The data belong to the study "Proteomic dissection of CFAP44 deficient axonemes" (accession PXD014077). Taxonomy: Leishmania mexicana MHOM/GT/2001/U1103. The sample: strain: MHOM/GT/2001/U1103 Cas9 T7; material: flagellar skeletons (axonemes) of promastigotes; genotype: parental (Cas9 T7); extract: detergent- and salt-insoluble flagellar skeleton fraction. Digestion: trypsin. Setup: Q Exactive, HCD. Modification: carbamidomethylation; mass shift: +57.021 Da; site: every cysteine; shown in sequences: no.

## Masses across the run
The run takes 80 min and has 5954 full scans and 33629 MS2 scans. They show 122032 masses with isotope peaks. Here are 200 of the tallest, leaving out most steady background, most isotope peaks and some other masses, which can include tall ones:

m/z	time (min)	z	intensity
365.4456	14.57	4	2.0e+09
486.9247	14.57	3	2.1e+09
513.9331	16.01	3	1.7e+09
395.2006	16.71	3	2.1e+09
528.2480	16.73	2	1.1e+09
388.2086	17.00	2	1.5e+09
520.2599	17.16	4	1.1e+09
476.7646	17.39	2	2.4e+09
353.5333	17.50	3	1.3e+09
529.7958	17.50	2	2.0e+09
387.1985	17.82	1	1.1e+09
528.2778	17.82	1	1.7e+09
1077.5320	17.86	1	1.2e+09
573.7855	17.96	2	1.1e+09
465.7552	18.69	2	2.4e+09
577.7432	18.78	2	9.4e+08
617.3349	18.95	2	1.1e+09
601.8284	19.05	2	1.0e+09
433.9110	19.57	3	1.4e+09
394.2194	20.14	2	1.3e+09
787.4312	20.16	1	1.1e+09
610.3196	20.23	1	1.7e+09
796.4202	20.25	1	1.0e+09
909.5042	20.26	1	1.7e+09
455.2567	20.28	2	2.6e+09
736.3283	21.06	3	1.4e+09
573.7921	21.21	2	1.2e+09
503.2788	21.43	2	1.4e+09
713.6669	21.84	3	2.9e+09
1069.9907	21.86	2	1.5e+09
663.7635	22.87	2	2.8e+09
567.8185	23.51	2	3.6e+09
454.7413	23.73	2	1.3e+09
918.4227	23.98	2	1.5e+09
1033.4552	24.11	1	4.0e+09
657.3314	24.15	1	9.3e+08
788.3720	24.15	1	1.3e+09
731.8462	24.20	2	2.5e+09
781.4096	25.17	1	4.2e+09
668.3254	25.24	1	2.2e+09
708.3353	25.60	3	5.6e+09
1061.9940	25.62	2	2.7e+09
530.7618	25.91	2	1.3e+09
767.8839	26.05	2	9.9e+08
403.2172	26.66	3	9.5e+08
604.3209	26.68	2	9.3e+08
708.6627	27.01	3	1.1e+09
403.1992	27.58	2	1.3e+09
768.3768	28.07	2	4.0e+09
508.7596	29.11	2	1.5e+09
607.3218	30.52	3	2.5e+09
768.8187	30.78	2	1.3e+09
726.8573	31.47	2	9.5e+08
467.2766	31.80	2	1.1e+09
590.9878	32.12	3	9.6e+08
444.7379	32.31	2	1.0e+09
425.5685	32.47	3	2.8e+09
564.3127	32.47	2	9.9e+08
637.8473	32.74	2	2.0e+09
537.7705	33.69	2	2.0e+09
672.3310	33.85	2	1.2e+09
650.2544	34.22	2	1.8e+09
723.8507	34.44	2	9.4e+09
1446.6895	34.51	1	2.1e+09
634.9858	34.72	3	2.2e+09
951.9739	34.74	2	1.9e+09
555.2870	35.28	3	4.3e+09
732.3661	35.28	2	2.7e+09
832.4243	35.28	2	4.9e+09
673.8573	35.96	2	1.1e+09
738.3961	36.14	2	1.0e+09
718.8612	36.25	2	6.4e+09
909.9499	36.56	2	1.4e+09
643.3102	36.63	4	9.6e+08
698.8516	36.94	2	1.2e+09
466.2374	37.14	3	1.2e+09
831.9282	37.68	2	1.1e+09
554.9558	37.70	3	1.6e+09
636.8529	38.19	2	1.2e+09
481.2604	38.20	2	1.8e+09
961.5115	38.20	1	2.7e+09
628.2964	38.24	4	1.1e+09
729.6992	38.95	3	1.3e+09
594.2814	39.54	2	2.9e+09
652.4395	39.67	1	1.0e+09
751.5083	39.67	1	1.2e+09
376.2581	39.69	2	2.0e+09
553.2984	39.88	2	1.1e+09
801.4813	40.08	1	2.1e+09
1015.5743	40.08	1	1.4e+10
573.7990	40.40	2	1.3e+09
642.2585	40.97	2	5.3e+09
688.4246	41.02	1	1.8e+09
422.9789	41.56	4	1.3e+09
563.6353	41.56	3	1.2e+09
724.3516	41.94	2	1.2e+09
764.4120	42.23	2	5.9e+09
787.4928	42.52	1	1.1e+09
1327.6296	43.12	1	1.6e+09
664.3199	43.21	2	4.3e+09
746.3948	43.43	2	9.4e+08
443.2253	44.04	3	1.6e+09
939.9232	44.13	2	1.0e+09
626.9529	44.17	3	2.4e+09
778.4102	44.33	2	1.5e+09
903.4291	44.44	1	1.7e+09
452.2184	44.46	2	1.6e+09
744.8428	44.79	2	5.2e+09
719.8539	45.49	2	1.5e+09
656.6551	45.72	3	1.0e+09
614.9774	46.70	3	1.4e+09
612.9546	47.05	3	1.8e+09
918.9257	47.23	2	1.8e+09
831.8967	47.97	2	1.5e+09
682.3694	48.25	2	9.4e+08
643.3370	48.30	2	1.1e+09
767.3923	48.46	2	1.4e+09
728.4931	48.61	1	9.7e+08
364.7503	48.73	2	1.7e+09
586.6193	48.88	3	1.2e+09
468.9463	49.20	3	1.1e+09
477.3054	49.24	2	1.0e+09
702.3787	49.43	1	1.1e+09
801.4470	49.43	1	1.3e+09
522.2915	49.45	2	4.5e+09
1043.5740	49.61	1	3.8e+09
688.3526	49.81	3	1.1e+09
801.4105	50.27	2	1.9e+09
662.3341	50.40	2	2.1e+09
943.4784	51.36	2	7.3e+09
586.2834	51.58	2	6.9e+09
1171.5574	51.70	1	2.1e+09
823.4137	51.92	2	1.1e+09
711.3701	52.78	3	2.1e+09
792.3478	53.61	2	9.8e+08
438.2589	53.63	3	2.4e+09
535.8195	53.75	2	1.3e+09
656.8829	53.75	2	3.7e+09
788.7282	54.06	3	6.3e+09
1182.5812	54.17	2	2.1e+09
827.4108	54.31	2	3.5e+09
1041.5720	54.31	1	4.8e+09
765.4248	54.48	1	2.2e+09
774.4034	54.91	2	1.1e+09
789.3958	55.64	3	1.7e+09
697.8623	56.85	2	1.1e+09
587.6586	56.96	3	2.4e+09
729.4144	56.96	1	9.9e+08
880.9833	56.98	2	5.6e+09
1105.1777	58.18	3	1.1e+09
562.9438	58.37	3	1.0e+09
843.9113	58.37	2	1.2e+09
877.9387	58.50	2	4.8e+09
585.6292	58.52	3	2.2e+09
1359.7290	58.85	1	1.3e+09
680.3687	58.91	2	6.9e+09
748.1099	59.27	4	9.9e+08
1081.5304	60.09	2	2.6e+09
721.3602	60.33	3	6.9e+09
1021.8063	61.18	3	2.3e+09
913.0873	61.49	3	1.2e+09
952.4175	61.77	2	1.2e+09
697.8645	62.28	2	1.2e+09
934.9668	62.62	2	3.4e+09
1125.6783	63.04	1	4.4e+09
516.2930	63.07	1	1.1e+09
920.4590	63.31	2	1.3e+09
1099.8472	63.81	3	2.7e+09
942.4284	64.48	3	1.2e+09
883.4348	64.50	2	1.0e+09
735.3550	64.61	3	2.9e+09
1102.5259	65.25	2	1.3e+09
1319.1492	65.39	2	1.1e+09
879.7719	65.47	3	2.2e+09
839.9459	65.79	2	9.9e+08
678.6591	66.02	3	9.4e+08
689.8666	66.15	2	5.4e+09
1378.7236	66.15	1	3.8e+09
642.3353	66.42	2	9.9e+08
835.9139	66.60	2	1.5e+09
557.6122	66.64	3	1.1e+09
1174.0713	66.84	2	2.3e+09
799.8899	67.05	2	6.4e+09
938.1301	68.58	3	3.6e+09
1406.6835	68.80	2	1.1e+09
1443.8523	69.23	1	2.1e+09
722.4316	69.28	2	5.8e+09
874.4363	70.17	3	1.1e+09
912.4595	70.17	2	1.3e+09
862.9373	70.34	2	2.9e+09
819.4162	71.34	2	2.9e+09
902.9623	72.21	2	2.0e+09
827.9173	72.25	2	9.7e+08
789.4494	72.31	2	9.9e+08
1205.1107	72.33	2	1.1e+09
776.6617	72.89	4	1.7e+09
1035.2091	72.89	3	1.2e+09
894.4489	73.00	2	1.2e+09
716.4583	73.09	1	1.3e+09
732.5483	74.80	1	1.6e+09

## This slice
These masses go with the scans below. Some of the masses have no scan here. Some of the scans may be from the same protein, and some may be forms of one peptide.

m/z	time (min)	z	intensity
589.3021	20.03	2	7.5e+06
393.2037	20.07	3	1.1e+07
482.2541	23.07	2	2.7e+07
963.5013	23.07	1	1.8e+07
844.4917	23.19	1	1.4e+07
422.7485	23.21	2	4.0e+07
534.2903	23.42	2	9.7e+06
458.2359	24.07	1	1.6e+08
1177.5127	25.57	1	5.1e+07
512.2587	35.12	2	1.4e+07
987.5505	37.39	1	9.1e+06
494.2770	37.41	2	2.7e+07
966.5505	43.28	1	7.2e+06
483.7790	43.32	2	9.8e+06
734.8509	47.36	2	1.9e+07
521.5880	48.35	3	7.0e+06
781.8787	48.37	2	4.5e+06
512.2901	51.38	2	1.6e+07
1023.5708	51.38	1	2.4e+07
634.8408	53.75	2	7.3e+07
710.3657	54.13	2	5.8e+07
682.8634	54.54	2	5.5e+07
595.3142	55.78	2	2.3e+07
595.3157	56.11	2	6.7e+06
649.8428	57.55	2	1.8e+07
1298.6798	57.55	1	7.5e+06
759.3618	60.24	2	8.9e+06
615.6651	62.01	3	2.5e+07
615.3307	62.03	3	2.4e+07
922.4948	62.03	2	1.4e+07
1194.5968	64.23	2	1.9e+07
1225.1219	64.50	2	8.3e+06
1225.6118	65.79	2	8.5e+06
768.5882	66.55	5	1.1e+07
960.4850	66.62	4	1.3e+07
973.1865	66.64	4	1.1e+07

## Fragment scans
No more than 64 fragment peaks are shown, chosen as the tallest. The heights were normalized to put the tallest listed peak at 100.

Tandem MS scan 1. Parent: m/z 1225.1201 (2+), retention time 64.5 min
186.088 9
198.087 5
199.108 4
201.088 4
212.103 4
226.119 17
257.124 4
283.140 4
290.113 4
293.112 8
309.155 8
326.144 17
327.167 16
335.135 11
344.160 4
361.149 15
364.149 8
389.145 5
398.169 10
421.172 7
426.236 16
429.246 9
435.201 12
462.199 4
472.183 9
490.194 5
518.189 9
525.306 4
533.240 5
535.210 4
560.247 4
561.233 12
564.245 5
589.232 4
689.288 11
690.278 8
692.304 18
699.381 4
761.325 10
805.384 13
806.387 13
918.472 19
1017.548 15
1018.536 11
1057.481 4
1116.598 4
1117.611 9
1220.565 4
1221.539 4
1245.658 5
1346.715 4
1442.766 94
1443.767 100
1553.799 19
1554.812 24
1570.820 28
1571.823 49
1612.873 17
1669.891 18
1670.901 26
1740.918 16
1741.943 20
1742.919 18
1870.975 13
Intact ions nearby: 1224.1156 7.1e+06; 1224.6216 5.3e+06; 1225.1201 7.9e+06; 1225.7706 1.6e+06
Fragment assignments: b3-H2O (226.119), QPT-H2O internal (309.155), QPT internal (327.167), NGY internal (335.135), YEA internal (364.149), b5-NH3 (398.169), GYEA internal (421.172), VQPT internal (426.236), y3 (435.201), QEME internal (518.189), PTQVV internal (525.306), b6-H2O (560.247), b6-NH3 (561.233), y4 (564.245), b7-H2O (689.288), b7-NH3 (690.278), y5 (692.304), y6 (805.384), y6 13C (806.387), y7 (918.472), y8 (1017.548), y9 (1116.598), y9 13C (1117.611), y12 (1442.766), y12 13C (1443.767), y13-NH3 (1553.799), y13-NH3 13C (1554.812), y13 (1570.820), y13 13C (1571.823), y14 (1669.891), y14 13C (1670.901), y15 (1740.918)
Candidate: ATANGYEAVQPTQVVLLQEMER at M+2 0.98
Source protein: Dynein heavy chain (LMXM_33_3880, E9B5I1)

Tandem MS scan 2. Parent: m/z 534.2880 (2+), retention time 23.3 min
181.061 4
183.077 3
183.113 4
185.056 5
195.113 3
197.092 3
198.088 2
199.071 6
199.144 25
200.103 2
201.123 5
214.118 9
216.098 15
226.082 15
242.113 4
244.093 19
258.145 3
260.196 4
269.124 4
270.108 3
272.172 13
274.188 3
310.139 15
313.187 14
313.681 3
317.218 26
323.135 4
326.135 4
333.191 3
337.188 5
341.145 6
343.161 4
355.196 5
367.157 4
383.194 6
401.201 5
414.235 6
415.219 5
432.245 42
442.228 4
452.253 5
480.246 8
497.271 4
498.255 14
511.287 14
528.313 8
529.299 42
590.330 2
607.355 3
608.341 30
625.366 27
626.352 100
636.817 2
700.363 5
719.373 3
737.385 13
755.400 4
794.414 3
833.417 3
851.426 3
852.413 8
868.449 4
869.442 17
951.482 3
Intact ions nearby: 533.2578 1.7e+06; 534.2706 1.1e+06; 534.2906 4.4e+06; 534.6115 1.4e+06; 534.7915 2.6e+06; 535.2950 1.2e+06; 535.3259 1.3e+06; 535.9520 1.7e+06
Fragment assignments: PP internal (195.113), b2 (199.144), VN internal (214.118), NE-CO internal (216.098), NE-H2O internal (226.082), NE internal (244.093), y2 (260.196), PN[+0.9840]G internal (270.108), PPN[+0.9840] internal (310.139), b3 (313.187), y6^2 (313.681), y3 (317.218), NEP-H2O internal (323.135), NEP internal (341.145), VNE internal (343.161), PN[+0.9840]GL internal (383.194), y4-H2O (414.235), y4-NH3 (415.219), y4 (432.245), b4 (442.228), PPN[+0.9840]GL internal (480.246), y5 (529.299), y6 (626.352), y7-H2O (737.385), y7 (755.400), y8-H2O (851.426), y8-NH3 (852.413), y8 (869.442), y9-NH3 (951.482)
Candidate: VVNEPPN[+0.9840]GLK 0.95
Source protein: Dynein heavy chain (LMXM_33_3880, E9B5I1)

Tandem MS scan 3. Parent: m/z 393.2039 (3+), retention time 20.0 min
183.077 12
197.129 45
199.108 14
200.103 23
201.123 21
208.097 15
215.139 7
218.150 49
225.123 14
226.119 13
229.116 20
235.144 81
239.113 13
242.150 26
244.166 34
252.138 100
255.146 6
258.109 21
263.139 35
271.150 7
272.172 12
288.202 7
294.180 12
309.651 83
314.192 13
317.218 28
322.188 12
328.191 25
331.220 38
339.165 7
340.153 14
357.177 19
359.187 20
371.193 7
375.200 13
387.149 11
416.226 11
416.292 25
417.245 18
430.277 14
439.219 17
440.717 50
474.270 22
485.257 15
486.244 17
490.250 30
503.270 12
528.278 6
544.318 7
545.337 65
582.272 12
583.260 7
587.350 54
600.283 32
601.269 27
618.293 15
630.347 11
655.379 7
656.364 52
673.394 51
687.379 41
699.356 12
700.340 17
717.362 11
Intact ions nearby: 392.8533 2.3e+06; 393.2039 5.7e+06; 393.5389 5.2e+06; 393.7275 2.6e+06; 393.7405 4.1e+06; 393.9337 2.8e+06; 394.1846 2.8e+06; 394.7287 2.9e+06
Fragment assignments: b2 (199.108), y4^2 (252.138), y5^2 (309.651), y2-NH3 (314.192), y2 (331.220), y6^2 (359.187), VN[+0.9840]GD internal (387.149), y7^2 (440.717), y4-H2O (485.257), y4-NH3 (486.244), y8^2 (490.250), y4 (503.270), y5-H2O (600.283), y5-NH3 (601.269), y5 (618.293), y6-H2O (699.356), y6-NH3 (700.340), y6 (717.362)
Candidate: TPVYVN[+0.9840]GDRR 0.99
Source protein: Dynein heavy chain (LMXM_33_3880, E9B5I1)

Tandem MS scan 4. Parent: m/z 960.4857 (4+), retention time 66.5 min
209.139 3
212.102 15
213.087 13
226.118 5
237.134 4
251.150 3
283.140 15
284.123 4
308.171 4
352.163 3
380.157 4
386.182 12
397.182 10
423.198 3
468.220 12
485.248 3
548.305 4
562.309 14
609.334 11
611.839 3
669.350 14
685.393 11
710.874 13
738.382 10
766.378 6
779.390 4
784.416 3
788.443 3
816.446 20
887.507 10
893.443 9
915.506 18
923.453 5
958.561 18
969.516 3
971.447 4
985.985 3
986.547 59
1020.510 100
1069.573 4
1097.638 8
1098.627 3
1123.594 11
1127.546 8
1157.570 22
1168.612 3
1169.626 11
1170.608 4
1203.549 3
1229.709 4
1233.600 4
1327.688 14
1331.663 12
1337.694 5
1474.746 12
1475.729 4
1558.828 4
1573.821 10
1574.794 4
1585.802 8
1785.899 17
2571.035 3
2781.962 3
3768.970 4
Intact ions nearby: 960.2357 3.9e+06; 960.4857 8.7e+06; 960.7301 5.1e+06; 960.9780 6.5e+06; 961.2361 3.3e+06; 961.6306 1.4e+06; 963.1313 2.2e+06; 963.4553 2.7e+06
Fragment assignments: HV-CO internal (209.139), PN internal (212.102), PD internal (213.087), HV internal (237.134), LH internal (251.150), PNA internal (283.140), APD internal (284.123), VAH internal (308.171), HVD internal (352.163), PNAN internal (397.182), AHVD internal (423.198), PNANA internal (468.220), b10^2 (562.309), y5 (609.334), b11^2 (611.839), b12^2 (669.350), b6 (685.393), b13-H2O^2 (710.874), y6 (738.382), b14-H2O^2 (784.416), a7 (788.443), b7 (816.446), a8 (887.507), y16^2 (893.443), b8 (915.506), y8 (923.453), b9-NH3 (969.516), y18^2 (985.985), b9 (986.547), y9 (1020.510), b10 (1123.594), y10 (1157.570), y12 (1327.688), b12 (1337.694), y13 (1474.746), y14 (1573.821), b14 (1585.802), y16 (1785.899)
Candidate: RVTLSQMVAHVDTFPNANAPDVFGLHPNAETGYLR at M+1 0.45 or RVTLSQMVAHVDTFPN[+0.9840]ANAPDVFGLHPNAETGYLR 0.45
A deamidated peptide is hard to tell from a heavier isotope of the unmodified one.
Source protein: Dynein heavy chain (LMXM_33_3880, E9B5I1)

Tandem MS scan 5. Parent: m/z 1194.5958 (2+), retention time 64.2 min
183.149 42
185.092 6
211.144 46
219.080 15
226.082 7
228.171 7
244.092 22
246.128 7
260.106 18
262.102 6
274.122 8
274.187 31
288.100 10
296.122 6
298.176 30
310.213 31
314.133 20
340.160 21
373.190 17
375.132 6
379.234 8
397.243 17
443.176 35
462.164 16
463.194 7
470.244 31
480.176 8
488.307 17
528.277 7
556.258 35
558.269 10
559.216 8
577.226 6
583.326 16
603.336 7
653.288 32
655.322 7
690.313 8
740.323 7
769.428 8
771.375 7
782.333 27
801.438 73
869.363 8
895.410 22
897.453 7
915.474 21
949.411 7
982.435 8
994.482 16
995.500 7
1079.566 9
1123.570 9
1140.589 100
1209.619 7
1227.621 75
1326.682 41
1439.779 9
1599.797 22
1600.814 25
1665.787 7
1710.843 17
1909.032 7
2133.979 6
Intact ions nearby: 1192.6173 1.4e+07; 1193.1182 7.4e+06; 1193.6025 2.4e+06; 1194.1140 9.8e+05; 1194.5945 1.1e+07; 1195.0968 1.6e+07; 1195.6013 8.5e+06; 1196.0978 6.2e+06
Fragment assignments: PI-CO internal (183.149), SP internal (185.092), PI internal (211.144), SM internal (219.080), y2-H2O (228.171), b3-H2O (244.092), CI-CO internal (246.128), VC internal (260.106), b3 (262.102), CI internal (274.122), PTD-H2O internal (296.122), SPI internal (298.176), PIV internal (310.213), PTD internal (314.133), PGAN internal (340.160), IVC internal (373.190), b4-H2O (375.132), SPIV internal (397.243), PTDE internal (443.176), b5-H2O (462.164), PIVC internal (470.244), b5 (480.176), y4 (488.307), PTDEI internal (556.258), b6-H2O (559.216), b6 (577.226), PIVCI internal (583.326), y5 (603.336), b7 (690.313), b8-H2O (771.375), y7 (801.438), y8-H2O (897.453), y8 (915.474), b9 (949.411), y11-NH3 (1123.570), y11 (1140.589), y12-H2O (1209.619), y12 (1227.621), y13 (1326.682), y14 (1439.779), y15 (1599.797), y15 13C (1600.814), y18 (1909.032)
Candidate: SSSMSPIVCIVSPGANPTDEIVK 0.99
Source protein: Dynein heavy chain (LMXM_33_3880, E9B5I1)

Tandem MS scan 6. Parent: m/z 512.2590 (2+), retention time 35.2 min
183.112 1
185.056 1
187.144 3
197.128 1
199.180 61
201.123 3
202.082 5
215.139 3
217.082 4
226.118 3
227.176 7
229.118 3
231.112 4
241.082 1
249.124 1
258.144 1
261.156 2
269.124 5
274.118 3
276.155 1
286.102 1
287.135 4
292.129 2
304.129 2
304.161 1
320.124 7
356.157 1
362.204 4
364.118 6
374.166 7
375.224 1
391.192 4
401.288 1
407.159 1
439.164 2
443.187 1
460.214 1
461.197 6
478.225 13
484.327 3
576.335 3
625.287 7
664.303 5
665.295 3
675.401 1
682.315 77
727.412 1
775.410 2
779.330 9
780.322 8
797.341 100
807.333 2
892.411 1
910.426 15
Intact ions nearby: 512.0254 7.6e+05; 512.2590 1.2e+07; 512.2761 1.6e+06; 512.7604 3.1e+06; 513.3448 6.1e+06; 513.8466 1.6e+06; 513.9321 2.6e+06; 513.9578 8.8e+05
Fragment assignments: a2 (199.180), ID-CO internal (201.123), SE internal (217.082), b2 (227.176), ID internal (229.118), GFS-H2O internal (274.118), y2-NH3 (287.135), GFS internal (292.129), y2 (304.161), DGF internal (320.124), y3-NH3 (374.166), y3 (391.192), y4-H2O (460.214), y4-NH3 (461.197), y4 (478.225), y6-H2O (664.303), y6-NH3 (665.295), y6 (682.315), y7-H2O (779.330), y7-NH3 (780.322), y7 (797.341), y8-H2O (892.411), y8 (910.426)
Candidate: LIDGFSSER 0.99
Source protein: Dynein heavy chain (LMXM_33_3880, E9B5I1)

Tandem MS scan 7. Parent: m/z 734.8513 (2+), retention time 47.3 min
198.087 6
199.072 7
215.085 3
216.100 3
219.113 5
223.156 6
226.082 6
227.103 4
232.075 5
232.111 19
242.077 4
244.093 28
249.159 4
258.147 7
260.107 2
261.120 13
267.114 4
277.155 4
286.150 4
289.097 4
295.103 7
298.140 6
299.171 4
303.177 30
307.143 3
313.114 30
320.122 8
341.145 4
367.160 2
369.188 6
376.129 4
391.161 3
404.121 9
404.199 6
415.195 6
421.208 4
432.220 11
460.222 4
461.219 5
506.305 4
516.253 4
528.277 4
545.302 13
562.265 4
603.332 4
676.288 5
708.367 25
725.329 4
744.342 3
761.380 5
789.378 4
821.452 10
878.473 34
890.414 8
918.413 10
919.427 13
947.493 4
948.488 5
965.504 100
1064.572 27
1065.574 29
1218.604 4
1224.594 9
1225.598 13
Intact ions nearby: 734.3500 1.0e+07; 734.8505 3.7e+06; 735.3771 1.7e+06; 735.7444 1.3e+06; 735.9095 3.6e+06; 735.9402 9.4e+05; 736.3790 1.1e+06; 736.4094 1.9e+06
Fragment assignments: a3 (216.100), b3-H2O (226.082), AC internal (232.075), CV-CO internal (232.111), b3 (244.093), LY-CO internal (249.159), SGL internal (258.147), CV internal (260.107), LY internal (277.155), y3-NH3 (286.150), GAC internal (289.097), y3 (303.177), a4 (376.129), b4 (404.121), y4-NH3 (415.195), SGLY internal (421.208), y4 (432.220), y5-NH3 (528.277), y5 (545.302), y6 (708.367), y7 (821.452), y8 (878.473), y9-H2O (947.493), y9 (965.504), y10 (1064.572), y10 13C (1065.574), y11 (1224.594), y11 13C (1225.598)
Candidate: DGACVSGLYLEGAR at M+1 0.99
Source protein: Dynein heavy chain (LMXM_33_3880, E9B5I1)

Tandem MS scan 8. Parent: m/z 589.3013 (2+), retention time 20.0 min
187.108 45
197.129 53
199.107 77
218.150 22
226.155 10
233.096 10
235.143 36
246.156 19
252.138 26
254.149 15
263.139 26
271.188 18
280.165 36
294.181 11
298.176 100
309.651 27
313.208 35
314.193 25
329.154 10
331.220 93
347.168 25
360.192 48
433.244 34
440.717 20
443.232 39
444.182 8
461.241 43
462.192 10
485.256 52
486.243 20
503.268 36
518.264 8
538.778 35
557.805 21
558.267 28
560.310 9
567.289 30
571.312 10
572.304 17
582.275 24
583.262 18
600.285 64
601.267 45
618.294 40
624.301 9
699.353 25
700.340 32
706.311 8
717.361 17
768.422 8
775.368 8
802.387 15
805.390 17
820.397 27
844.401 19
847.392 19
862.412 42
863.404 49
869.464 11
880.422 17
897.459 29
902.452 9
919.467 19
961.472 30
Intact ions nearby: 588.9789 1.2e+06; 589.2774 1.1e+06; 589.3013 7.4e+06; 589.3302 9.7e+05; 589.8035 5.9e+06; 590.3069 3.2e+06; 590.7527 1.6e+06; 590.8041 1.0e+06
The same neutral mass as scan 3, in a different charge state and at about the same time. Recurring here: scan 3's b2, y2, y4, y5, y5^2, y6 and y7^2.
Fragment assignments: PV internal (197.129), b2 (199.107), VY-CO internal (235.143), VY internal (263.139), b3-H2O (280.165), b3 (298.176), y5^2 (309.651), y2-H2O (313.208), y2-NH3 (314.193), GDR internal (329.154), y2 (331.220), PVY internal (360.192), a4 (433.244), y7^2 (440.717), b4-H2O (443.232), N[+0.9840]GDR internal (444.182), b4 (461.241), y4-H2O (485.256), y4-NH3 (486.243), y4 (503.268), y9^2 (538.778), b5 (560.310), y5-H2O (600.285), y5-NH3 (601.267), y5 (618.294), y6-H2O (699.353), y6-NH3 (700.340), y6 (717.361), y7-H2O (862.412), y7-NH3 (863.404), y7 (880.422)
Candidate: TPVYVN[+0.9840]GDRR 0.99
Source protein: Dynein heavy chain (LMXM_33_3880, E9B5I1)

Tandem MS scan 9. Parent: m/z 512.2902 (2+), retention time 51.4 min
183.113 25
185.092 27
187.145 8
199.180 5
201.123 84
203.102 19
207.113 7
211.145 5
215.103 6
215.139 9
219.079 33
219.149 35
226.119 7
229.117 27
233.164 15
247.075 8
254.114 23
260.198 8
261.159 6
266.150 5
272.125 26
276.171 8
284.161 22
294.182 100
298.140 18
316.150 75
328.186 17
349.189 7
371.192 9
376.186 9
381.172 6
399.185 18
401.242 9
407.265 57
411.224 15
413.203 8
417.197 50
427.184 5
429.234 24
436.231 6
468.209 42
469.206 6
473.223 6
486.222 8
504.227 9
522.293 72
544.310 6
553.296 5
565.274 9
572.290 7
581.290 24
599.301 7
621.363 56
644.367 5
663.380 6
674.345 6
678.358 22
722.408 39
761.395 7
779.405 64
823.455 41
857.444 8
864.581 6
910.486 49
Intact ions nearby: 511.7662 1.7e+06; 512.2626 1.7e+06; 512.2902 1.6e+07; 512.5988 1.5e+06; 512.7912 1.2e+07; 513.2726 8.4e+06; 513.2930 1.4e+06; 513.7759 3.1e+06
Fragment assignments: b2-H2O (183.113), TT-H2O internal (185.092), b2 (201.123), TT internal (203.102), VD internal (215.103), DL internal (229.117), LF-CO internal (233.164), LF internal (261.159), y2-H2O (276.171), b3-H2O (284.161), y2 (294.182), TVD-H2O internal (298.140), TVD internal (316.150), VDL internal (328.186), DLF internal (376.186), y3 (407.265), TTVD internal (417.197), TVDL internal (429.234), y4 (522.293), b6-H2O (599.301), y5 (621.363), y6 (722.408), y7 (823.455), y8 (910.486)
Candidate: LSTTVDLFK 0.99
Source protein: Dynein heavy chain (LMXM_33_3880, E9B5I1)
Further peaks fit a co-eluting peptide: FVTLEFNR, charge 2, m/z 513.27; its peaks: y3 (436.231), y4 (565.274), y5 (678.358), y6 (779.405)

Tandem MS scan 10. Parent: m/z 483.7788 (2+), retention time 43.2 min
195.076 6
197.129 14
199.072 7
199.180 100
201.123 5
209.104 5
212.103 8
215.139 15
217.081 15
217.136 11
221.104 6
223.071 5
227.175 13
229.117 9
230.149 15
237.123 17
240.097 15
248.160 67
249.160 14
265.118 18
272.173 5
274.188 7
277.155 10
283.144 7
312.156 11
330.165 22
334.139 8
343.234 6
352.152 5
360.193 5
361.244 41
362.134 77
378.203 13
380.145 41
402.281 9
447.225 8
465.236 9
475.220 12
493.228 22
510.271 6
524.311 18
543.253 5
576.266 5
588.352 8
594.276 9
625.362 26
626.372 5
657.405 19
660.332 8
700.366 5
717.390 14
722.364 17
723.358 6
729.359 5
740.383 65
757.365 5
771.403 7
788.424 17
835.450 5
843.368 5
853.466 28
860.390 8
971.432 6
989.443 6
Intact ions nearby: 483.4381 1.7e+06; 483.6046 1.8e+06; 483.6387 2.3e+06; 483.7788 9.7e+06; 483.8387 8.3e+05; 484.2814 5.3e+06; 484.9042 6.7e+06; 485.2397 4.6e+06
Fragment assignments: LT-H2O internal (197.129), DT-H2O internal (199.072), a2 (199.180), LD-CO internal (201.123), LT internal (215.139), DT internal (217.081), b2 (227.175), LD internal (229.117), y2-H2O (230.149), TY-CO internal (237.123), y2 (248.160), YL-CO internal (249.160), TY internal (265.118), YL internal (277.155), LDT-H2O internal (312.156), LDT internal (330.165), y3-H2O (343.234), TYL-H2O internal (360.193), y3 (361.244), DTY-H2O internal (362.134), TYL internal (378.203), DTY internal (380.145), LDTY internal (493.228), y4 (524.311), y5 (625.362), y6-NH3 (723.358), y6 (740.383), y7-H2O (835.450), y7 (853.466)
Candidate: LLDTYLTK 0.99
Source protein: Dynein heavy chain (LMXM_33_3880, E9B5I1)

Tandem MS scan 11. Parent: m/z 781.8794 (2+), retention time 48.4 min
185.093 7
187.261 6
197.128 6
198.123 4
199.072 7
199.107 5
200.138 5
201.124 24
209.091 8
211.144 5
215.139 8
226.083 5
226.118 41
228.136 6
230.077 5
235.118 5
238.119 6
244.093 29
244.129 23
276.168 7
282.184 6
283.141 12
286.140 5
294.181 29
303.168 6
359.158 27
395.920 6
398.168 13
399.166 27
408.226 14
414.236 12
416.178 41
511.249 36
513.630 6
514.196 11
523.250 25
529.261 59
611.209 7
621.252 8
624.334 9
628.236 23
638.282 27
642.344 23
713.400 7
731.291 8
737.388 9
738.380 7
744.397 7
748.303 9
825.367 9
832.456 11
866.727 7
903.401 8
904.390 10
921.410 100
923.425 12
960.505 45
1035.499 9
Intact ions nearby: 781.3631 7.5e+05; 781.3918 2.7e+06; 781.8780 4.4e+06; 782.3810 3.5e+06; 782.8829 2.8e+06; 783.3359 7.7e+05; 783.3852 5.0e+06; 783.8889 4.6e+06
Fragment assignments: IP internal (211.144), DN internal (230.077), DK internal (244.129), b3 (286.140), y2 (294.181), DKD internal (359.158), PWD internal (399.166), y3 (408.226), b4 (414.236), GDKD internal (416.178), b5-H2O (511.249), PWDD internal (514.196), y4 (523.250), b5 (529.261), y5-NH3 (621.252), b6-H2O (624.334), PWDDN internal (628.236), y5 (638.282), b6 (642.344), y7-H2O (903.401), y7-NH3 (904.390), y7 (921.410)
Candidate: IGDKDIPWDDNFK 0.99
Source protein: Dynein heavy chain (LMXM_33_3880, E9B5I1)

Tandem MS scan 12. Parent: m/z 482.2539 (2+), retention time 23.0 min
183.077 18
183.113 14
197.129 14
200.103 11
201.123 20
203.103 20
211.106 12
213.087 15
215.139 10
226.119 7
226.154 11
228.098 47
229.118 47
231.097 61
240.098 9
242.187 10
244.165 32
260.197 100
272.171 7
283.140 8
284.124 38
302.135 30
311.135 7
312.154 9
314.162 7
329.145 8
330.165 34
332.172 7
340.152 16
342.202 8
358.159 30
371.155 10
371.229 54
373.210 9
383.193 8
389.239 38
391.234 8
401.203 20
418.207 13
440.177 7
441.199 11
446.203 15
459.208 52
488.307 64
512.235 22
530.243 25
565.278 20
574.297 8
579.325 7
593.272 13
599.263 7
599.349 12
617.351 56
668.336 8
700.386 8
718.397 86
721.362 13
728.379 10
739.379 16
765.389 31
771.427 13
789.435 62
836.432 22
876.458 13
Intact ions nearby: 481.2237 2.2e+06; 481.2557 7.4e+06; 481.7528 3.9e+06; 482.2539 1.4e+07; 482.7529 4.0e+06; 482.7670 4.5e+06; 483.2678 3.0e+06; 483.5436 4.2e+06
Fragment assignments: b3-H2O (228.098), y2-H2O (242.187), y2 (260.197), ATE-H2O internal (284.124), ATE internal (302.135), TEV-H2O internal (312.154), b4-H2O (329.145), TEV internal (330.165), EVE-H2O internal (340.152), VEI internal (342.202), EVE internal (358.159), y3-H2O (371.229), y3 (389.239), ATEV internal (401.203), TEVE internal (459.208), y4 (488.307), y5 (617.351), y6-H2O (700.386), y6 (718.397), y7-H2O (771.427), y7 (789.435), y8 (876.458)
Candidate: SSATEVEIK 0.99
Source protein: Dynein heavy chain (LMXM_33_3880, E9B5I1)

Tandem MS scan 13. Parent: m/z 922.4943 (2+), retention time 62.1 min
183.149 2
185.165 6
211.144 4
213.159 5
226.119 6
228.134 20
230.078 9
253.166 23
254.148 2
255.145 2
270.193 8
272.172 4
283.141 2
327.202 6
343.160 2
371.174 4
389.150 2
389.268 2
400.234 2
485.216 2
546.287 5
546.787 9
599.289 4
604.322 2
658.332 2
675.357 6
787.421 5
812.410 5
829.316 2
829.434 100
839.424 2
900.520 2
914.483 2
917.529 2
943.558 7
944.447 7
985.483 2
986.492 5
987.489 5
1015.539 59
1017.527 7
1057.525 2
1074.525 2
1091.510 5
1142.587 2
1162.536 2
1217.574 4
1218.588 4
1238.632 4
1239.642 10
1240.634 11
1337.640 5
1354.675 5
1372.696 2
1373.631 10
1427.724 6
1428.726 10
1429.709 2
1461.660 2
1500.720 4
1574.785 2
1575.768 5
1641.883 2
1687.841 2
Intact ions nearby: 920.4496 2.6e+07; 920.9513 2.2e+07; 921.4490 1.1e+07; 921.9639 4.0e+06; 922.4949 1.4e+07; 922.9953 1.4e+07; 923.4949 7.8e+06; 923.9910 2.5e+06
Fragment assignments: PL-CO internal (183.149), PL internal (211.144), PQ internal (226.119), b2-NH3 (253.166), b2 (270.193), PLC internal (371.174), CID internal (389.150), a3 (389.268), b3-NH3 (400.234), PQMQ internal (485.216), PLCID internal (599.289), y5 (604.322), b6 (787.421), y7-NH3 (812.410), y7 (829.434), b7 (900.520), y8 (944.447), b8 (1015.539), y10 (1217.574), b10 (1240.634), b11-NH3 (1354.675), y12 (1427.724), y12 13C (1428.726), y13 (1574.785)
Candidate: IRFPLCIDPQMQAVR 0.90
Source protein: Dynein heavy chain (LMXM_33_3880, E9B5I1)

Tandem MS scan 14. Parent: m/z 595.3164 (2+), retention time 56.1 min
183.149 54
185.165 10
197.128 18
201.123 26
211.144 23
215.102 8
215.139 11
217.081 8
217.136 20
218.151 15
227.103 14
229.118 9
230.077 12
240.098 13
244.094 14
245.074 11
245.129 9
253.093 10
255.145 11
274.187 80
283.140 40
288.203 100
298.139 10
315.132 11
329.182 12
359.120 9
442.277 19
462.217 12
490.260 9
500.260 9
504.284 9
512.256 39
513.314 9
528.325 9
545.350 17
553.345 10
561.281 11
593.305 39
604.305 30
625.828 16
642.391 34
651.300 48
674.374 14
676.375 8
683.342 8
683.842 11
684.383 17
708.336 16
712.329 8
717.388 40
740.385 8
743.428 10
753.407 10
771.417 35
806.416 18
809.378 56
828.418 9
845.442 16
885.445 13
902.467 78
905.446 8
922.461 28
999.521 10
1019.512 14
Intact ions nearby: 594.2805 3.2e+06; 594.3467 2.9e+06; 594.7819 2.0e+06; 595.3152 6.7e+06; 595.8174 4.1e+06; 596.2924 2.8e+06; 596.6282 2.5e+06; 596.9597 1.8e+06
Fragment assignments: y2 (274.187), y5 (593.305), y6 (708.336), y7 (809.378), y8 (922.461), y9 (1019.512)
Candidate: GIPLTDGFDVR 0.99
Source protein: Dynein heavy chain (LMXM_33_3880, E9B5I1)

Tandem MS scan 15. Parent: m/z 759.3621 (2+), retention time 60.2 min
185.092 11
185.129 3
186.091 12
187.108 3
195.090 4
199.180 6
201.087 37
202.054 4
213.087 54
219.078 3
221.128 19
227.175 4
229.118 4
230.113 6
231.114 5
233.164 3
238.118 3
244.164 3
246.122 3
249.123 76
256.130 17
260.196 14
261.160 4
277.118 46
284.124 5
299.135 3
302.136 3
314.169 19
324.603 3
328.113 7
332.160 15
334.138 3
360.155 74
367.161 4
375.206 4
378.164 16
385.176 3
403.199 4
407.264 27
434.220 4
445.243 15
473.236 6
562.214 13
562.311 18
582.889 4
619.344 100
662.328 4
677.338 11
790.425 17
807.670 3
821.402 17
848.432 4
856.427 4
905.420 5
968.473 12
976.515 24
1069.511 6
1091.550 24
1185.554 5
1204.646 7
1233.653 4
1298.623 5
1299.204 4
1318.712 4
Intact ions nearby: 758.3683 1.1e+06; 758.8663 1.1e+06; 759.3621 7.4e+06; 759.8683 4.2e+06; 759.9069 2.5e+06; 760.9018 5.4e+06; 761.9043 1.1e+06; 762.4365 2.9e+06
Fragment assignments: DP-CO internal (185.092), DP internal (213.087), FL-CO internal (233.164), a2 (249.123), y2 (260.196), FL internal (261.160), b2 (277.118), ETA-H2O internal (284.124), ETA internal (302.136), DPD internal (328.113), b3-H2O (360.155), b3 (378.164), y3 (407.264), PDFL internal (473.236), y5 (619.344), y7 (821.402), y8 (968.473), y9 (1069.511)
Candidate: FETATFSDPDFLK 0.99
Source protein: Dynein heavy chain (LMXM_33_3880, E9B5I1)

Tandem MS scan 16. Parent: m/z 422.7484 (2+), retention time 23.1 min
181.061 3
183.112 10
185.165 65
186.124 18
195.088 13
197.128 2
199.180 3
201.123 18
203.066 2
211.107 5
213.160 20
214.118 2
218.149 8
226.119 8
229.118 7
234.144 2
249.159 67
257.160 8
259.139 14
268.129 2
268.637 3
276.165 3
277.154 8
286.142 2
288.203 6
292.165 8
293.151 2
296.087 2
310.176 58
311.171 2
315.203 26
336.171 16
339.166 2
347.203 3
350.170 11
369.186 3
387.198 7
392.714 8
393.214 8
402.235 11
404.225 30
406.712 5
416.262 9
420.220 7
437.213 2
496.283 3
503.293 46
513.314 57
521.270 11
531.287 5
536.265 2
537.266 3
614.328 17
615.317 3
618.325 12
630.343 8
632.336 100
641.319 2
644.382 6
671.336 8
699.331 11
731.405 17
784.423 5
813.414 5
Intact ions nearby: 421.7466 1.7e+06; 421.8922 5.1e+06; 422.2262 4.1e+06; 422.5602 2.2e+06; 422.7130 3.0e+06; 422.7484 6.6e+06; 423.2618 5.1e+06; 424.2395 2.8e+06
Fragment assignments: a2 (185.165), b2 (213.160), y2-NH3 (259.139), EVG-H2O internal (268.129), y2 (276.165), EVG internal (286.142), y3 (347.203), y4-NH3 (387.198), y4 (404.225), y5 (503.293), y6-H2O (614.328), y6 (632.336), y7 (731.405)
Candidate: LVEVGATR 0.99
Source protein: Dynein heavy chain (LMXM_33_3880, E9B5I1)

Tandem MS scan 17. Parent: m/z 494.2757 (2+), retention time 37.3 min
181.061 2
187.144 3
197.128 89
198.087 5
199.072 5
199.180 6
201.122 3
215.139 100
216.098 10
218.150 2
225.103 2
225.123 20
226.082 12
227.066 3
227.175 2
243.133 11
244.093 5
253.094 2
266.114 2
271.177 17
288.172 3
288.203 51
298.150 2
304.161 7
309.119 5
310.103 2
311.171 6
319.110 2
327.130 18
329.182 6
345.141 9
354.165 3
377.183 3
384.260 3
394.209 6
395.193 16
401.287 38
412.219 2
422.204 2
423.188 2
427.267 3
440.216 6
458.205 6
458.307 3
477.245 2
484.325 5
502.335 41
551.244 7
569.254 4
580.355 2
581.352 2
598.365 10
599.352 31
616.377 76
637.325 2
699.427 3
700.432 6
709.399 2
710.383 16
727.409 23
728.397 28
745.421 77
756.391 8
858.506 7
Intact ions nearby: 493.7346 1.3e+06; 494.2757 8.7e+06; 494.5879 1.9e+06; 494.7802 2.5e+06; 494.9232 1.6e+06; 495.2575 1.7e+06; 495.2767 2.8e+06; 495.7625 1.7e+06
Fragment assignments: NT-H2O internal (198.087), LI-CO internal (199.180), a2 (215.139), NT internal (216.098), b2-H2O (225.123), EN-H2O internal (226.082), LI internal (227.175), b2 (243.133), EN internal (244.093), y2-NH3 (271.177), y2 (288.203), NTL-H2O internal (311.171), ENT-H2O internal (327.130), NTL internal (329.182), ENT internal (345.141), b3-H2O (354.165), y3-NH3 (384.260), y3 (401.287), y4-H2O (484.325), y4 (502.335), b5-H2O (569.254), y5-H2O (598.365), y5-NH3 (599.352), y5 (616.377), y6-H2O (727.409), y6-NH3 (728.397), y6 (745.421), y7 (858.506)
Candidate: ELENTLIR 0.99
Source protein: Dynein heavy chain (LMXM_33_3880, E9B5I1)

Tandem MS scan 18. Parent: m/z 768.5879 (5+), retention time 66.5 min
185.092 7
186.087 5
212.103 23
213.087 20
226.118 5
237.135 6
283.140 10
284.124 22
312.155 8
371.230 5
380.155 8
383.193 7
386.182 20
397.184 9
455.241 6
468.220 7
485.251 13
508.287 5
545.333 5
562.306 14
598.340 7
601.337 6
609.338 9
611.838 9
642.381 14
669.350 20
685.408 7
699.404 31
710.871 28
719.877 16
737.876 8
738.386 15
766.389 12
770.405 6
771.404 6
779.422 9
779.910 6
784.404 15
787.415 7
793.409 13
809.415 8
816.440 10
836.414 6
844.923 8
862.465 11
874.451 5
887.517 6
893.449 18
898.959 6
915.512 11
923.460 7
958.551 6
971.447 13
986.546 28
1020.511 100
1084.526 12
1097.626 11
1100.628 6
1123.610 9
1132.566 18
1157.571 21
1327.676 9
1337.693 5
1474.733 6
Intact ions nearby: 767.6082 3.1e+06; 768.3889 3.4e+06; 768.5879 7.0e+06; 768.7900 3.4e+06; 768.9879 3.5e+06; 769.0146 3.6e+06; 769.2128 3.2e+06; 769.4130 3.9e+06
Fragment assignments: PD-CO internal (185.092), NA internal (186.087), PN internal (212.103), PD internal (213.087), HV internal (237.135), PNA internal (283.140), APD internal (284.124), PDV internal (312.155), APDV internal (383.193), PNAN internal (397.184), FGLH internal (455.241), PNANA internal (468.220), y4 (508.287), b10^2 (562.306), y5 (609.338), b11^2 (611.838), b12^2 (669.350), b13-H2O^2 (710.871), b13^2 (719.877), y13^2 (737.876), y6 (738.386), b14-H2O^2 (784.404), y14^2 (787.415), b14^2 (793.409), y7 (809.415), b7 (816.440), y15-NH3^2 (836.414), y15^2 (844.923), a8 (887.517), y16^2 (893.449), b16^2 (898.959), b8 (915.512), y8 (923.460), a9 (958.551), b9 (986.546), y9 (1020.511), b10 (1123.610), y10 (1157.571), y12 (1327.676), b12 (1337.693), y13 (1474.733)
Candidate: RVTLSQMVAHVDTFPNANAPDVFGLHPNAETGYLR at M+1 0.75 or RVTLSQMVAHVDTFPNAN[+0.9840]APDVFGLHPNAETGYLR 0.20
A deamidated peptide is hard to tell from a heavier isotope of the unmodified one.
Source protein: Dynein heavy chain (LMXM_33_3880, E9B5I1)

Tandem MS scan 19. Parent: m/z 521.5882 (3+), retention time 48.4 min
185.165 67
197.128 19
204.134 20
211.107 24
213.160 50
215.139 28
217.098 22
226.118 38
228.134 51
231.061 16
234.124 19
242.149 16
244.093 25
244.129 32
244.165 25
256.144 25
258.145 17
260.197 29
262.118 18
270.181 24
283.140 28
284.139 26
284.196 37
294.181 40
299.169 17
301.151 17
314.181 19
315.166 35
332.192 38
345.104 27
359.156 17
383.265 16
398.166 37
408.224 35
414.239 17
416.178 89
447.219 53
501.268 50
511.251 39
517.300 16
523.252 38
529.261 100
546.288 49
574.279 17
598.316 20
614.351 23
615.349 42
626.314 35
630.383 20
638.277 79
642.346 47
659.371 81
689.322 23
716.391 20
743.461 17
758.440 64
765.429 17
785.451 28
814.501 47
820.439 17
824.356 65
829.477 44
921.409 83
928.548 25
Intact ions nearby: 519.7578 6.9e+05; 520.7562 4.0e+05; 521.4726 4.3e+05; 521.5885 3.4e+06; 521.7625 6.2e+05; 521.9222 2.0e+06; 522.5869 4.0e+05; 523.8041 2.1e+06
Same neutral mass as scan 11, at another charge and at about the same time. Recurring here: scan 11's b4, b5, b6, y2, y3, y4, y5 and y7.
Fragment assignments: a3 (258.145), y2 (294.181), GDK internal (301.151), DDN internal (345.104), DKD internal (359.156), y3 (408.224), b4 (414.239), GDKD internal (416.178), a5 (501.268), b5-H2O (511.251), y4 (523.252), b5 (529.261), a6 (614.351), y5 (638.277), b6 (642.346), y6 (824.356), y7 (921.409)
Candidate: IGDKDIPWDDNFK 0.99
Source protein: Dynein heavy chain (LMXM_33_3880, E9B5I1)
Further peaks fit a co-eluting peptide: LVITPLTER, charge 2, m/z 521.32; its peaks: b2 (213.160), y5 (615.349), y6 (716.391), y7 (829.477), y8 (928.548)

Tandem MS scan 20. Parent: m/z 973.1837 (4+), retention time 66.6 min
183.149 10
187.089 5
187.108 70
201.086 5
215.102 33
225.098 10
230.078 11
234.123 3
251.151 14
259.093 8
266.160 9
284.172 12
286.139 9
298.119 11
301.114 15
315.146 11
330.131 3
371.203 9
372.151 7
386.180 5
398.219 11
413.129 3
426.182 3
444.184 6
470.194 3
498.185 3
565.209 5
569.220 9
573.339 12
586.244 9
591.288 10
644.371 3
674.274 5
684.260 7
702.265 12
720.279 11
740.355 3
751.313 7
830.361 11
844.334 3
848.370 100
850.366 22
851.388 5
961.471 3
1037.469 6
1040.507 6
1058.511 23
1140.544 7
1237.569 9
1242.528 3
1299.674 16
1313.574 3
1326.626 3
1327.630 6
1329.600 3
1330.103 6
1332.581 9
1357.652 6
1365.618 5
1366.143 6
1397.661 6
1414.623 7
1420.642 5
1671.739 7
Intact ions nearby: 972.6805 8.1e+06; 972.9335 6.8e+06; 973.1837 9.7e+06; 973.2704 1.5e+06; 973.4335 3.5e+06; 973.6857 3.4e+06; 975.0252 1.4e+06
Fragment assignments: a2 (187.108), AE internal (201.086), b2 (215.102), SH internal (225.098), DN internal (230.078), EE internal (259.093), y2-H2O (266.160), y2 (284.172), b3 (286.139), ADN internal (301.114), WQ internal (315.146), AEE internal (330.131), y3 (371.203), ADNA internal (372.151), WQA internal (386.180), EWQ internal (444.184), b5-NH3 (498.185), PCGYS internal (565.209), b6-NH3 (569.220), b6 (586.244), y5 (591.288), PCGYSH internal (702.265), y6 (751.313), y7-H2O (830.361), b8 (844.334), y7 (848.370), y9-H2O (1040.507), y9 (1058.511), y22^2 (1329.600), y22^2 13C (1330.103), y11 (1332.581), y24-NH3^2 (1420.642), y14-H2O (1671.739)
Candidate: DVADNAEEWQAWTALDRPEELDCNPLPCGYSHK at M+3 0.70 or DVADNAEEWQAWTALDRPEELDCN[+0.9840]PLPCGYSHK at M+2 0.15 or other 0.15
A deamidated peptide is hard to tell from a heavier isotope of the unmodified one.
Source protein: Dynein heavy chain (LMXM_33_3880, E9B5I1)

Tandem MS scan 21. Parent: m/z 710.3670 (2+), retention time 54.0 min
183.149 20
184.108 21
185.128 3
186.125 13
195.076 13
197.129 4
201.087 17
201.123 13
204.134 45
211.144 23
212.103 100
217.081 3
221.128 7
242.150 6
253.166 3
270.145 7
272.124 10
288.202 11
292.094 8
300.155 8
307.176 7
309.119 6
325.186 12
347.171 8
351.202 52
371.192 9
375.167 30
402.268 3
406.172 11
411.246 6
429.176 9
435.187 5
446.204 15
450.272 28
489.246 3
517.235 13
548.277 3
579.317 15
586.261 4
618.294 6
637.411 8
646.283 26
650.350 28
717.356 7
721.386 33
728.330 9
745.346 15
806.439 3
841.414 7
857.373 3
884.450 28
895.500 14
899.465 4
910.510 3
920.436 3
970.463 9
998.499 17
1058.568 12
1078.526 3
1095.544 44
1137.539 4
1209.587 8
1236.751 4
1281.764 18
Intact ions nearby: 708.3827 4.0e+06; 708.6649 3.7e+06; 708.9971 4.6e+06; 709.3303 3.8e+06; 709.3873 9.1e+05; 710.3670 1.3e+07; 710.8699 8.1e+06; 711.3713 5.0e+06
Fragment assignments: a2 (183.149), PN-CO internal (184.108), y2-H2O (186.125), AE internal (201.087), y2 (204.134), b2 (211.144), PN internal (212.103), AAE internal (272.124), AEV internal (300.155), b3-H2O (307.176), b3 (325.186), y3 (351.202), AAEV internal (371.192), PNY internal (375.167), YAAE internal (435.187), PNYA internal (446.204), y4 (450.272), y10^2 (548.277), y5 (579.317), PNPNY internal (586.261), PNYAAE internal (646.283), y6 (650.350), y7 (721.386), b8 (841.414), y8 (884.450), b9 (970.463), y9 (998.499), y10-NH3 (1078.526), y10 (1095.544), y11 (1209.587)
Candidate: LPNPNYAAEVFGK 0.99
Source protein: Dynein heavy chain (LMXM_33_3880, E9B5I1)

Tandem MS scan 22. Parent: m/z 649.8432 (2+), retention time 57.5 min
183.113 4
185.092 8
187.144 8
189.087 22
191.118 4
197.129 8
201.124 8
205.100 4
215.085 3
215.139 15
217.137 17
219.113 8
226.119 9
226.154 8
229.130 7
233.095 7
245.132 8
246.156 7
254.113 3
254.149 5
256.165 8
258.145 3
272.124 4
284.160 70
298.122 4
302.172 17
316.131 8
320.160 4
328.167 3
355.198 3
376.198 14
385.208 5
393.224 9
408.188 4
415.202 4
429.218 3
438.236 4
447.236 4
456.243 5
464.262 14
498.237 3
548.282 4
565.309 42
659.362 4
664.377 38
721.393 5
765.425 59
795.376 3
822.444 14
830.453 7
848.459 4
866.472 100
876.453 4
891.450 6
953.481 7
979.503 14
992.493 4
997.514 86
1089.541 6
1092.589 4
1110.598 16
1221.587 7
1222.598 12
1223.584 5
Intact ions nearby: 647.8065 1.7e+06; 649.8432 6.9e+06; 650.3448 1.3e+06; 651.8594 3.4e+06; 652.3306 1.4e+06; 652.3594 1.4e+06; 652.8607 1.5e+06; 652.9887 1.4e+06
Fragment assignments: TV-H2O internal (183.113), TI-CO internal (187.144), b2 (189.087), AF-CO internal (191.118), TI-H2O internal (197.129), TV internal (201.124), MT-CO internal (205.100), MT-H2O internal (215.085), TI internal (215.139), IM-CO internal (217.137), AF internal (219.113), y2-NH3 (229.130), MT internal (233.095), IM internal (245.132), y2 (246.156), b3-H2O (284.160), b3 (302.172), TAF internal (320.160), y3-NH3 (376.198), y3 (393.224), b4-H2O (415.202), y4-NH3 (447.236), y4 (464.262), y5-NH3 (548.282), y5 (565.309), y6 (664.377), y7 (765.425), y8-H2O (848.459), y8 (866.472), y9-H2O (979.503), y9 (997.514), y10-H2O (1092.589), y10 (1110.598)
Candidate: STIMTTVTAFAR 0.99
Source protein: Dynein heavy chain (LMXM_33_3880, E9B5I1)

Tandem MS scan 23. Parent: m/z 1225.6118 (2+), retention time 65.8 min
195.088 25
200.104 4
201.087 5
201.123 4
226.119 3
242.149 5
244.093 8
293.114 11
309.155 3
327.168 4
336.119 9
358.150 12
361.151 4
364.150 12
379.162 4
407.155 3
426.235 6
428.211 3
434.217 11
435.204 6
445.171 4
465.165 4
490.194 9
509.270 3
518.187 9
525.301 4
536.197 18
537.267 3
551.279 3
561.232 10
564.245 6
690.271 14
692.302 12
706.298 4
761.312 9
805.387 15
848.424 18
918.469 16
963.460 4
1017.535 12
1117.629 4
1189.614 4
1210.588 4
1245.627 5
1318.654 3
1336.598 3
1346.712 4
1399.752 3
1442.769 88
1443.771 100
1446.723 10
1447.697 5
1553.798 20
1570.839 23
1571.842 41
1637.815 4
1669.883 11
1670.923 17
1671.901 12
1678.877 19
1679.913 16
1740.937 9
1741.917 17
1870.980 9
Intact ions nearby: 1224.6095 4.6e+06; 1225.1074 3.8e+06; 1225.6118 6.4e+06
Fragment assignments: b3-H2O (226.119), AN[+0.9840]G internal (244.093), QPT-H2O internal (309.155), QPT internal (327.168), N[+0.9840]GY internal (336.119), YEA internal (364.150), AN[+0.9840]GY internal (407.155), VQPT internal (426.235), EAVQ internal (428.211), y3 (435.204), N[+0.9840]GYE internal (465.165), PTQVV internal (525.301), b6-H2O (561.232), y4 (564.245), b7-H2O (690.271), y5 (692.302), b8-H2O (761.312), y6 (805.387), y7 (918.469), y8 (1017.535), y12 (1442.769), y12 13C (1443.771), y13-NH3 (1553.798), y13 (1570.839), y13 13C (1571.842), y14 (1669.883), y15 (1740.937)
Candidate: ATAN[+0.9840]GYEAVQPTQVVLLQEMER at M+2 0.90
Source protein: Dynein heavy chain (LMXM_33_3880, E9B5I1)

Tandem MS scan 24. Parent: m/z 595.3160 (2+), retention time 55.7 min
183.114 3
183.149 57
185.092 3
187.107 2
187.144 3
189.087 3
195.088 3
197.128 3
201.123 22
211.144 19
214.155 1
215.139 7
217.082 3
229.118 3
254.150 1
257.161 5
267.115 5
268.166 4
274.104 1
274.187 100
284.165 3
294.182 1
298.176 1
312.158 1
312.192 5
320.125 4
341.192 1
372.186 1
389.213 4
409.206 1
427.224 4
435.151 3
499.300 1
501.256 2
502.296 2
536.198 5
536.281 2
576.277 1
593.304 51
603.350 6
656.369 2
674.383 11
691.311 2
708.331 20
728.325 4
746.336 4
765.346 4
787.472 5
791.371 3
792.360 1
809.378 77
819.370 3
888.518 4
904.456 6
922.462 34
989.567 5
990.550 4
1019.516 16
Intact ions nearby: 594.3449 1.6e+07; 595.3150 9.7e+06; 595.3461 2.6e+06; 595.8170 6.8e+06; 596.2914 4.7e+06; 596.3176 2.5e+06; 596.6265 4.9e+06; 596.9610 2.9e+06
Same precursor as scan 14 and at about the same time. The peaks in common include that scan's y2, y5, y6, y7, y8 and y9.
Fragment assignments: IP-CO internal (183.149), LT-CO internal (187.144), TD-CO internal (189.087), LT-H2O internal (197.128), IP internal (211.144), LT internal (215.139), TD internal (217.082), y2-NH3 (257.161), b3 (268.166), TDG internal (274.104), y2 (274.187), PLT-H2O internal (294.182), PLT internal (312.192), DGF internal (320.125), y3-NH3 (372.186), y3 (389.213), DGFD internal (435.151), y9-H2O^2 (501.256), y4 (536.281), y5-NH3 (576.277), y5 (593.304), y6 (708.331), y7-H2O (791.371), y7 (809.378), y8-H2O (904.456), y8 (922.462), y9 (1019.516)
Candidate: GIPLTDGFDVR 0.99
Source protein: Dynein heavy chain (LMXM_33_3880, E9B5I1)

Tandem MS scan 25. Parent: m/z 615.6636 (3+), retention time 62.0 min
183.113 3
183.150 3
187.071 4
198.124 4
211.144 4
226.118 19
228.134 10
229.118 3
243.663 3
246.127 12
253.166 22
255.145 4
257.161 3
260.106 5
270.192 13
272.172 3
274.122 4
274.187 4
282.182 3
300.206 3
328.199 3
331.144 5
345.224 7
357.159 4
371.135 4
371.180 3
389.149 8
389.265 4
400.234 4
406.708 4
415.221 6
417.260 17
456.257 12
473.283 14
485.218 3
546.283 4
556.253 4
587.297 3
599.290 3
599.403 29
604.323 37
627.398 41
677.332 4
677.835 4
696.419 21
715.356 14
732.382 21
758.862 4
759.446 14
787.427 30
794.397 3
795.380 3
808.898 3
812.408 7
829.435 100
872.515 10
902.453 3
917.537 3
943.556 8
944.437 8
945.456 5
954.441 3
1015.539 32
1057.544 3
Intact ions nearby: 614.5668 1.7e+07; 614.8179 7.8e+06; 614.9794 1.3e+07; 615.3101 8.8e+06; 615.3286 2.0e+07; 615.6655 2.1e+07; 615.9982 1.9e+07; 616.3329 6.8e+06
Fragment assignments: PL-CO internal (183.150), PQ-CO internal (198.124), PL internal (211.144), PQ internal (226.118), ID internal (229.118), LC-CO internal (246.127), b2-NH3 (253.166), y2-NH3 (257.161), QM internal (260.106), b2 (270.192), LC internal (274.122), y2 (274.187), y3-NH3 (328.199), MQA internal (331.144), y3 (345.224), PQM internal (357.159), CID internal (389.149), a3 (389.265), b3-NH3 (400.234), y7-NH3^2 (406.708), y7^2 (415.221), b3 (417.260), y4-NH3 (456.257), y4 (473.283), PQMQ internal (485.218), PQMQA internal (556.253), y5-NH3 (587.297), PLCID internal (599.290), a5 (599.403), y5 (604.323), b5 (627.398), b11-NH3^2 (677.835), y6-NH3 (715.356), y6 (732.382), b6 (787.427), y7-NH3 (812.408), y7 (829.435), b8 (1015.539), y9 (1057.544)
Candidate: IRFPLCIDPQMQAVR at M+1 0.99
Source protein: Dynein heavy chain (LMXM_33_3880, E9B5I1)

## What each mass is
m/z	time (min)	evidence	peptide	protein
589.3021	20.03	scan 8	TPVYVN[+0.9840]GDRR	Dynein heavy chain (E9B5I1)
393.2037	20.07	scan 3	TPVYVN[+0.9840]GDRR	Dynein heavy chain (E9B5I1)
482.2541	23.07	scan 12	SSATEVEIK	Dynein heavy chain (E9B5I1)
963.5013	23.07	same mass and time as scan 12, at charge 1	SSATEVEIK	Dynein heavy chain (E9B5I1)
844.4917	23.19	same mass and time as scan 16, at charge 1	LVEVGATR	Dynein heavy chain (E9B5I1)
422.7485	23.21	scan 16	LVEVGATR	Dynein heavy chain (E9B5I1)
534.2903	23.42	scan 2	VVNEPPN[+0.9840]GLK	Dynein heavy chain (E9B5I1)
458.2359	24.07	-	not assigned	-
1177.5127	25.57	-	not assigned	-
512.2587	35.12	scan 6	LIDGFSSER	Dynein heavy chain (E9B5I1)
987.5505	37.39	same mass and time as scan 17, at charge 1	ELENTLIR	Dynein heavy chain (E9B5I1)
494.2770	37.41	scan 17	ELENTLIR	Dynein heavy chain (E9B5I1)
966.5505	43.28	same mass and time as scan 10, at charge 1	LLDTYLTK	Dynein heavy chain (E9B5I1)
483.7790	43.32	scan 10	LLDTYLTK	Dynein heavy chain (E9B5I1)
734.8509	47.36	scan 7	DGACVSGLYLEGAR at M+1	Dynein heavy chain (E9B5I1)
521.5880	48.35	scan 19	IGDKDIPWDDNFK	Dynein heavy chain (E9B5I1)
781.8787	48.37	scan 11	IGDKDIPWDDNFK	Dynein heavy chain (E9B5I1)
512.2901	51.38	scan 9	LSTTVDLFK	Dynein heavy chain (E9B5I1)
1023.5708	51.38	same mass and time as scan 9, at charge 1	LSTTVDLFK	Dynein heavy chain (E9B5I1)
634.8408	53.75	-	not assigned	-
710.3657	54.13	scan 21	LPNPNYAAEVFGK	Dynein heavy chain (E9B5I1)
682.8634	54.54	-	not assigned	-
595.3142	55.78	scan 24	GIPLTDGFDVR	Dynein heavy chain (E9B5I1)
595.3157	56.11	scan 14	GIPLTDGFDVR	Dynein heavy chain (E9B5I1)
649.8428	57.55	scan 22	STIMTTVTAFAR	Dynein heavy chain (E9B5I1)
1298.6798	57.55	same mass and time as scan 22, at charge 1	STIMTTVTAFAR	Dynein heavy chain (E9B5I1)
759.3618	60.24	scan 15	FETATFSDPDFLK	Dynein heavy chain (E9B5I1)
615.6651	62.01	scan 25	IRFPLCIDPQMQAVR at M+1	Dynein heavy chain (E9B5I1)
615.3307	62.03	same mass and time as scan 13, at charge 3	IRFPLCIDPQMQAVR	Dynein heavy chain (E9B5I1)
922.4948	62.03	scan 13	IRFPLCIDPQMQAVR	Dynein heavy chain (E9B5I1)
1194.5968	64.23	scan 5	SSSMSPIVCIVSPGANPTDEIVK	Dynein heavy chain (E9B5I1)
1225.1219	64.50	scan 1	ATANGYEAVQPTQVVLLQEMER at M+2	Dynein heavy chain (E9B5I1)
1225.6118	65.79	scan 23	ATAN[+0.9840]GYEAVQPTQVVLLQEMER at M+2	Dynein heavy chain (E9B5I1)
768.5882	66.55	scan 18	RVTLSQMVAHVDTFPNANAPDVFGLHPNAETGYLR at M+1 (uncertain)	Dynein heavy chain (E9B5I1)
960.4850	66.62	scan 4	RVTLSQMVAHVDTFPNANAPDVFGLHPNAETGYLR at M+1 (uncertain)	Dynein heavy chain (E9B5I1)
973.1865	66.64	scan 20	DVADNAEEWQAWTALDRPEELDCNPLPCGYSHK at M+3 (uncertain)	Dynein heavy chain (E9B5I1)

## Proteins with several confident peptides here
- Scans 1, 2, 3, 4, 5, 6, 7, 8, 9, 10, 11, 12, 13, 14, 15, 16, 17, 18, 19, 20, 21, 22, 23, 24 and 25: 19 peptides of Dynein heavy chain (LMXM_33_3880, E9B5I1). These scans cover residues 3460-3468, 3523-3533, 3579-3593, 3605-3617, 3661-3673, 3680-3692, 3741-3748, 3772-3780, 3931-3939, 3944-3976, 4027-4049, 4076-4083, 4141-4150, 4215-4222, 4299-4333, 4392-4413, 4525-4536, 4546-4559 and 4600-4609 of its 4644 residues.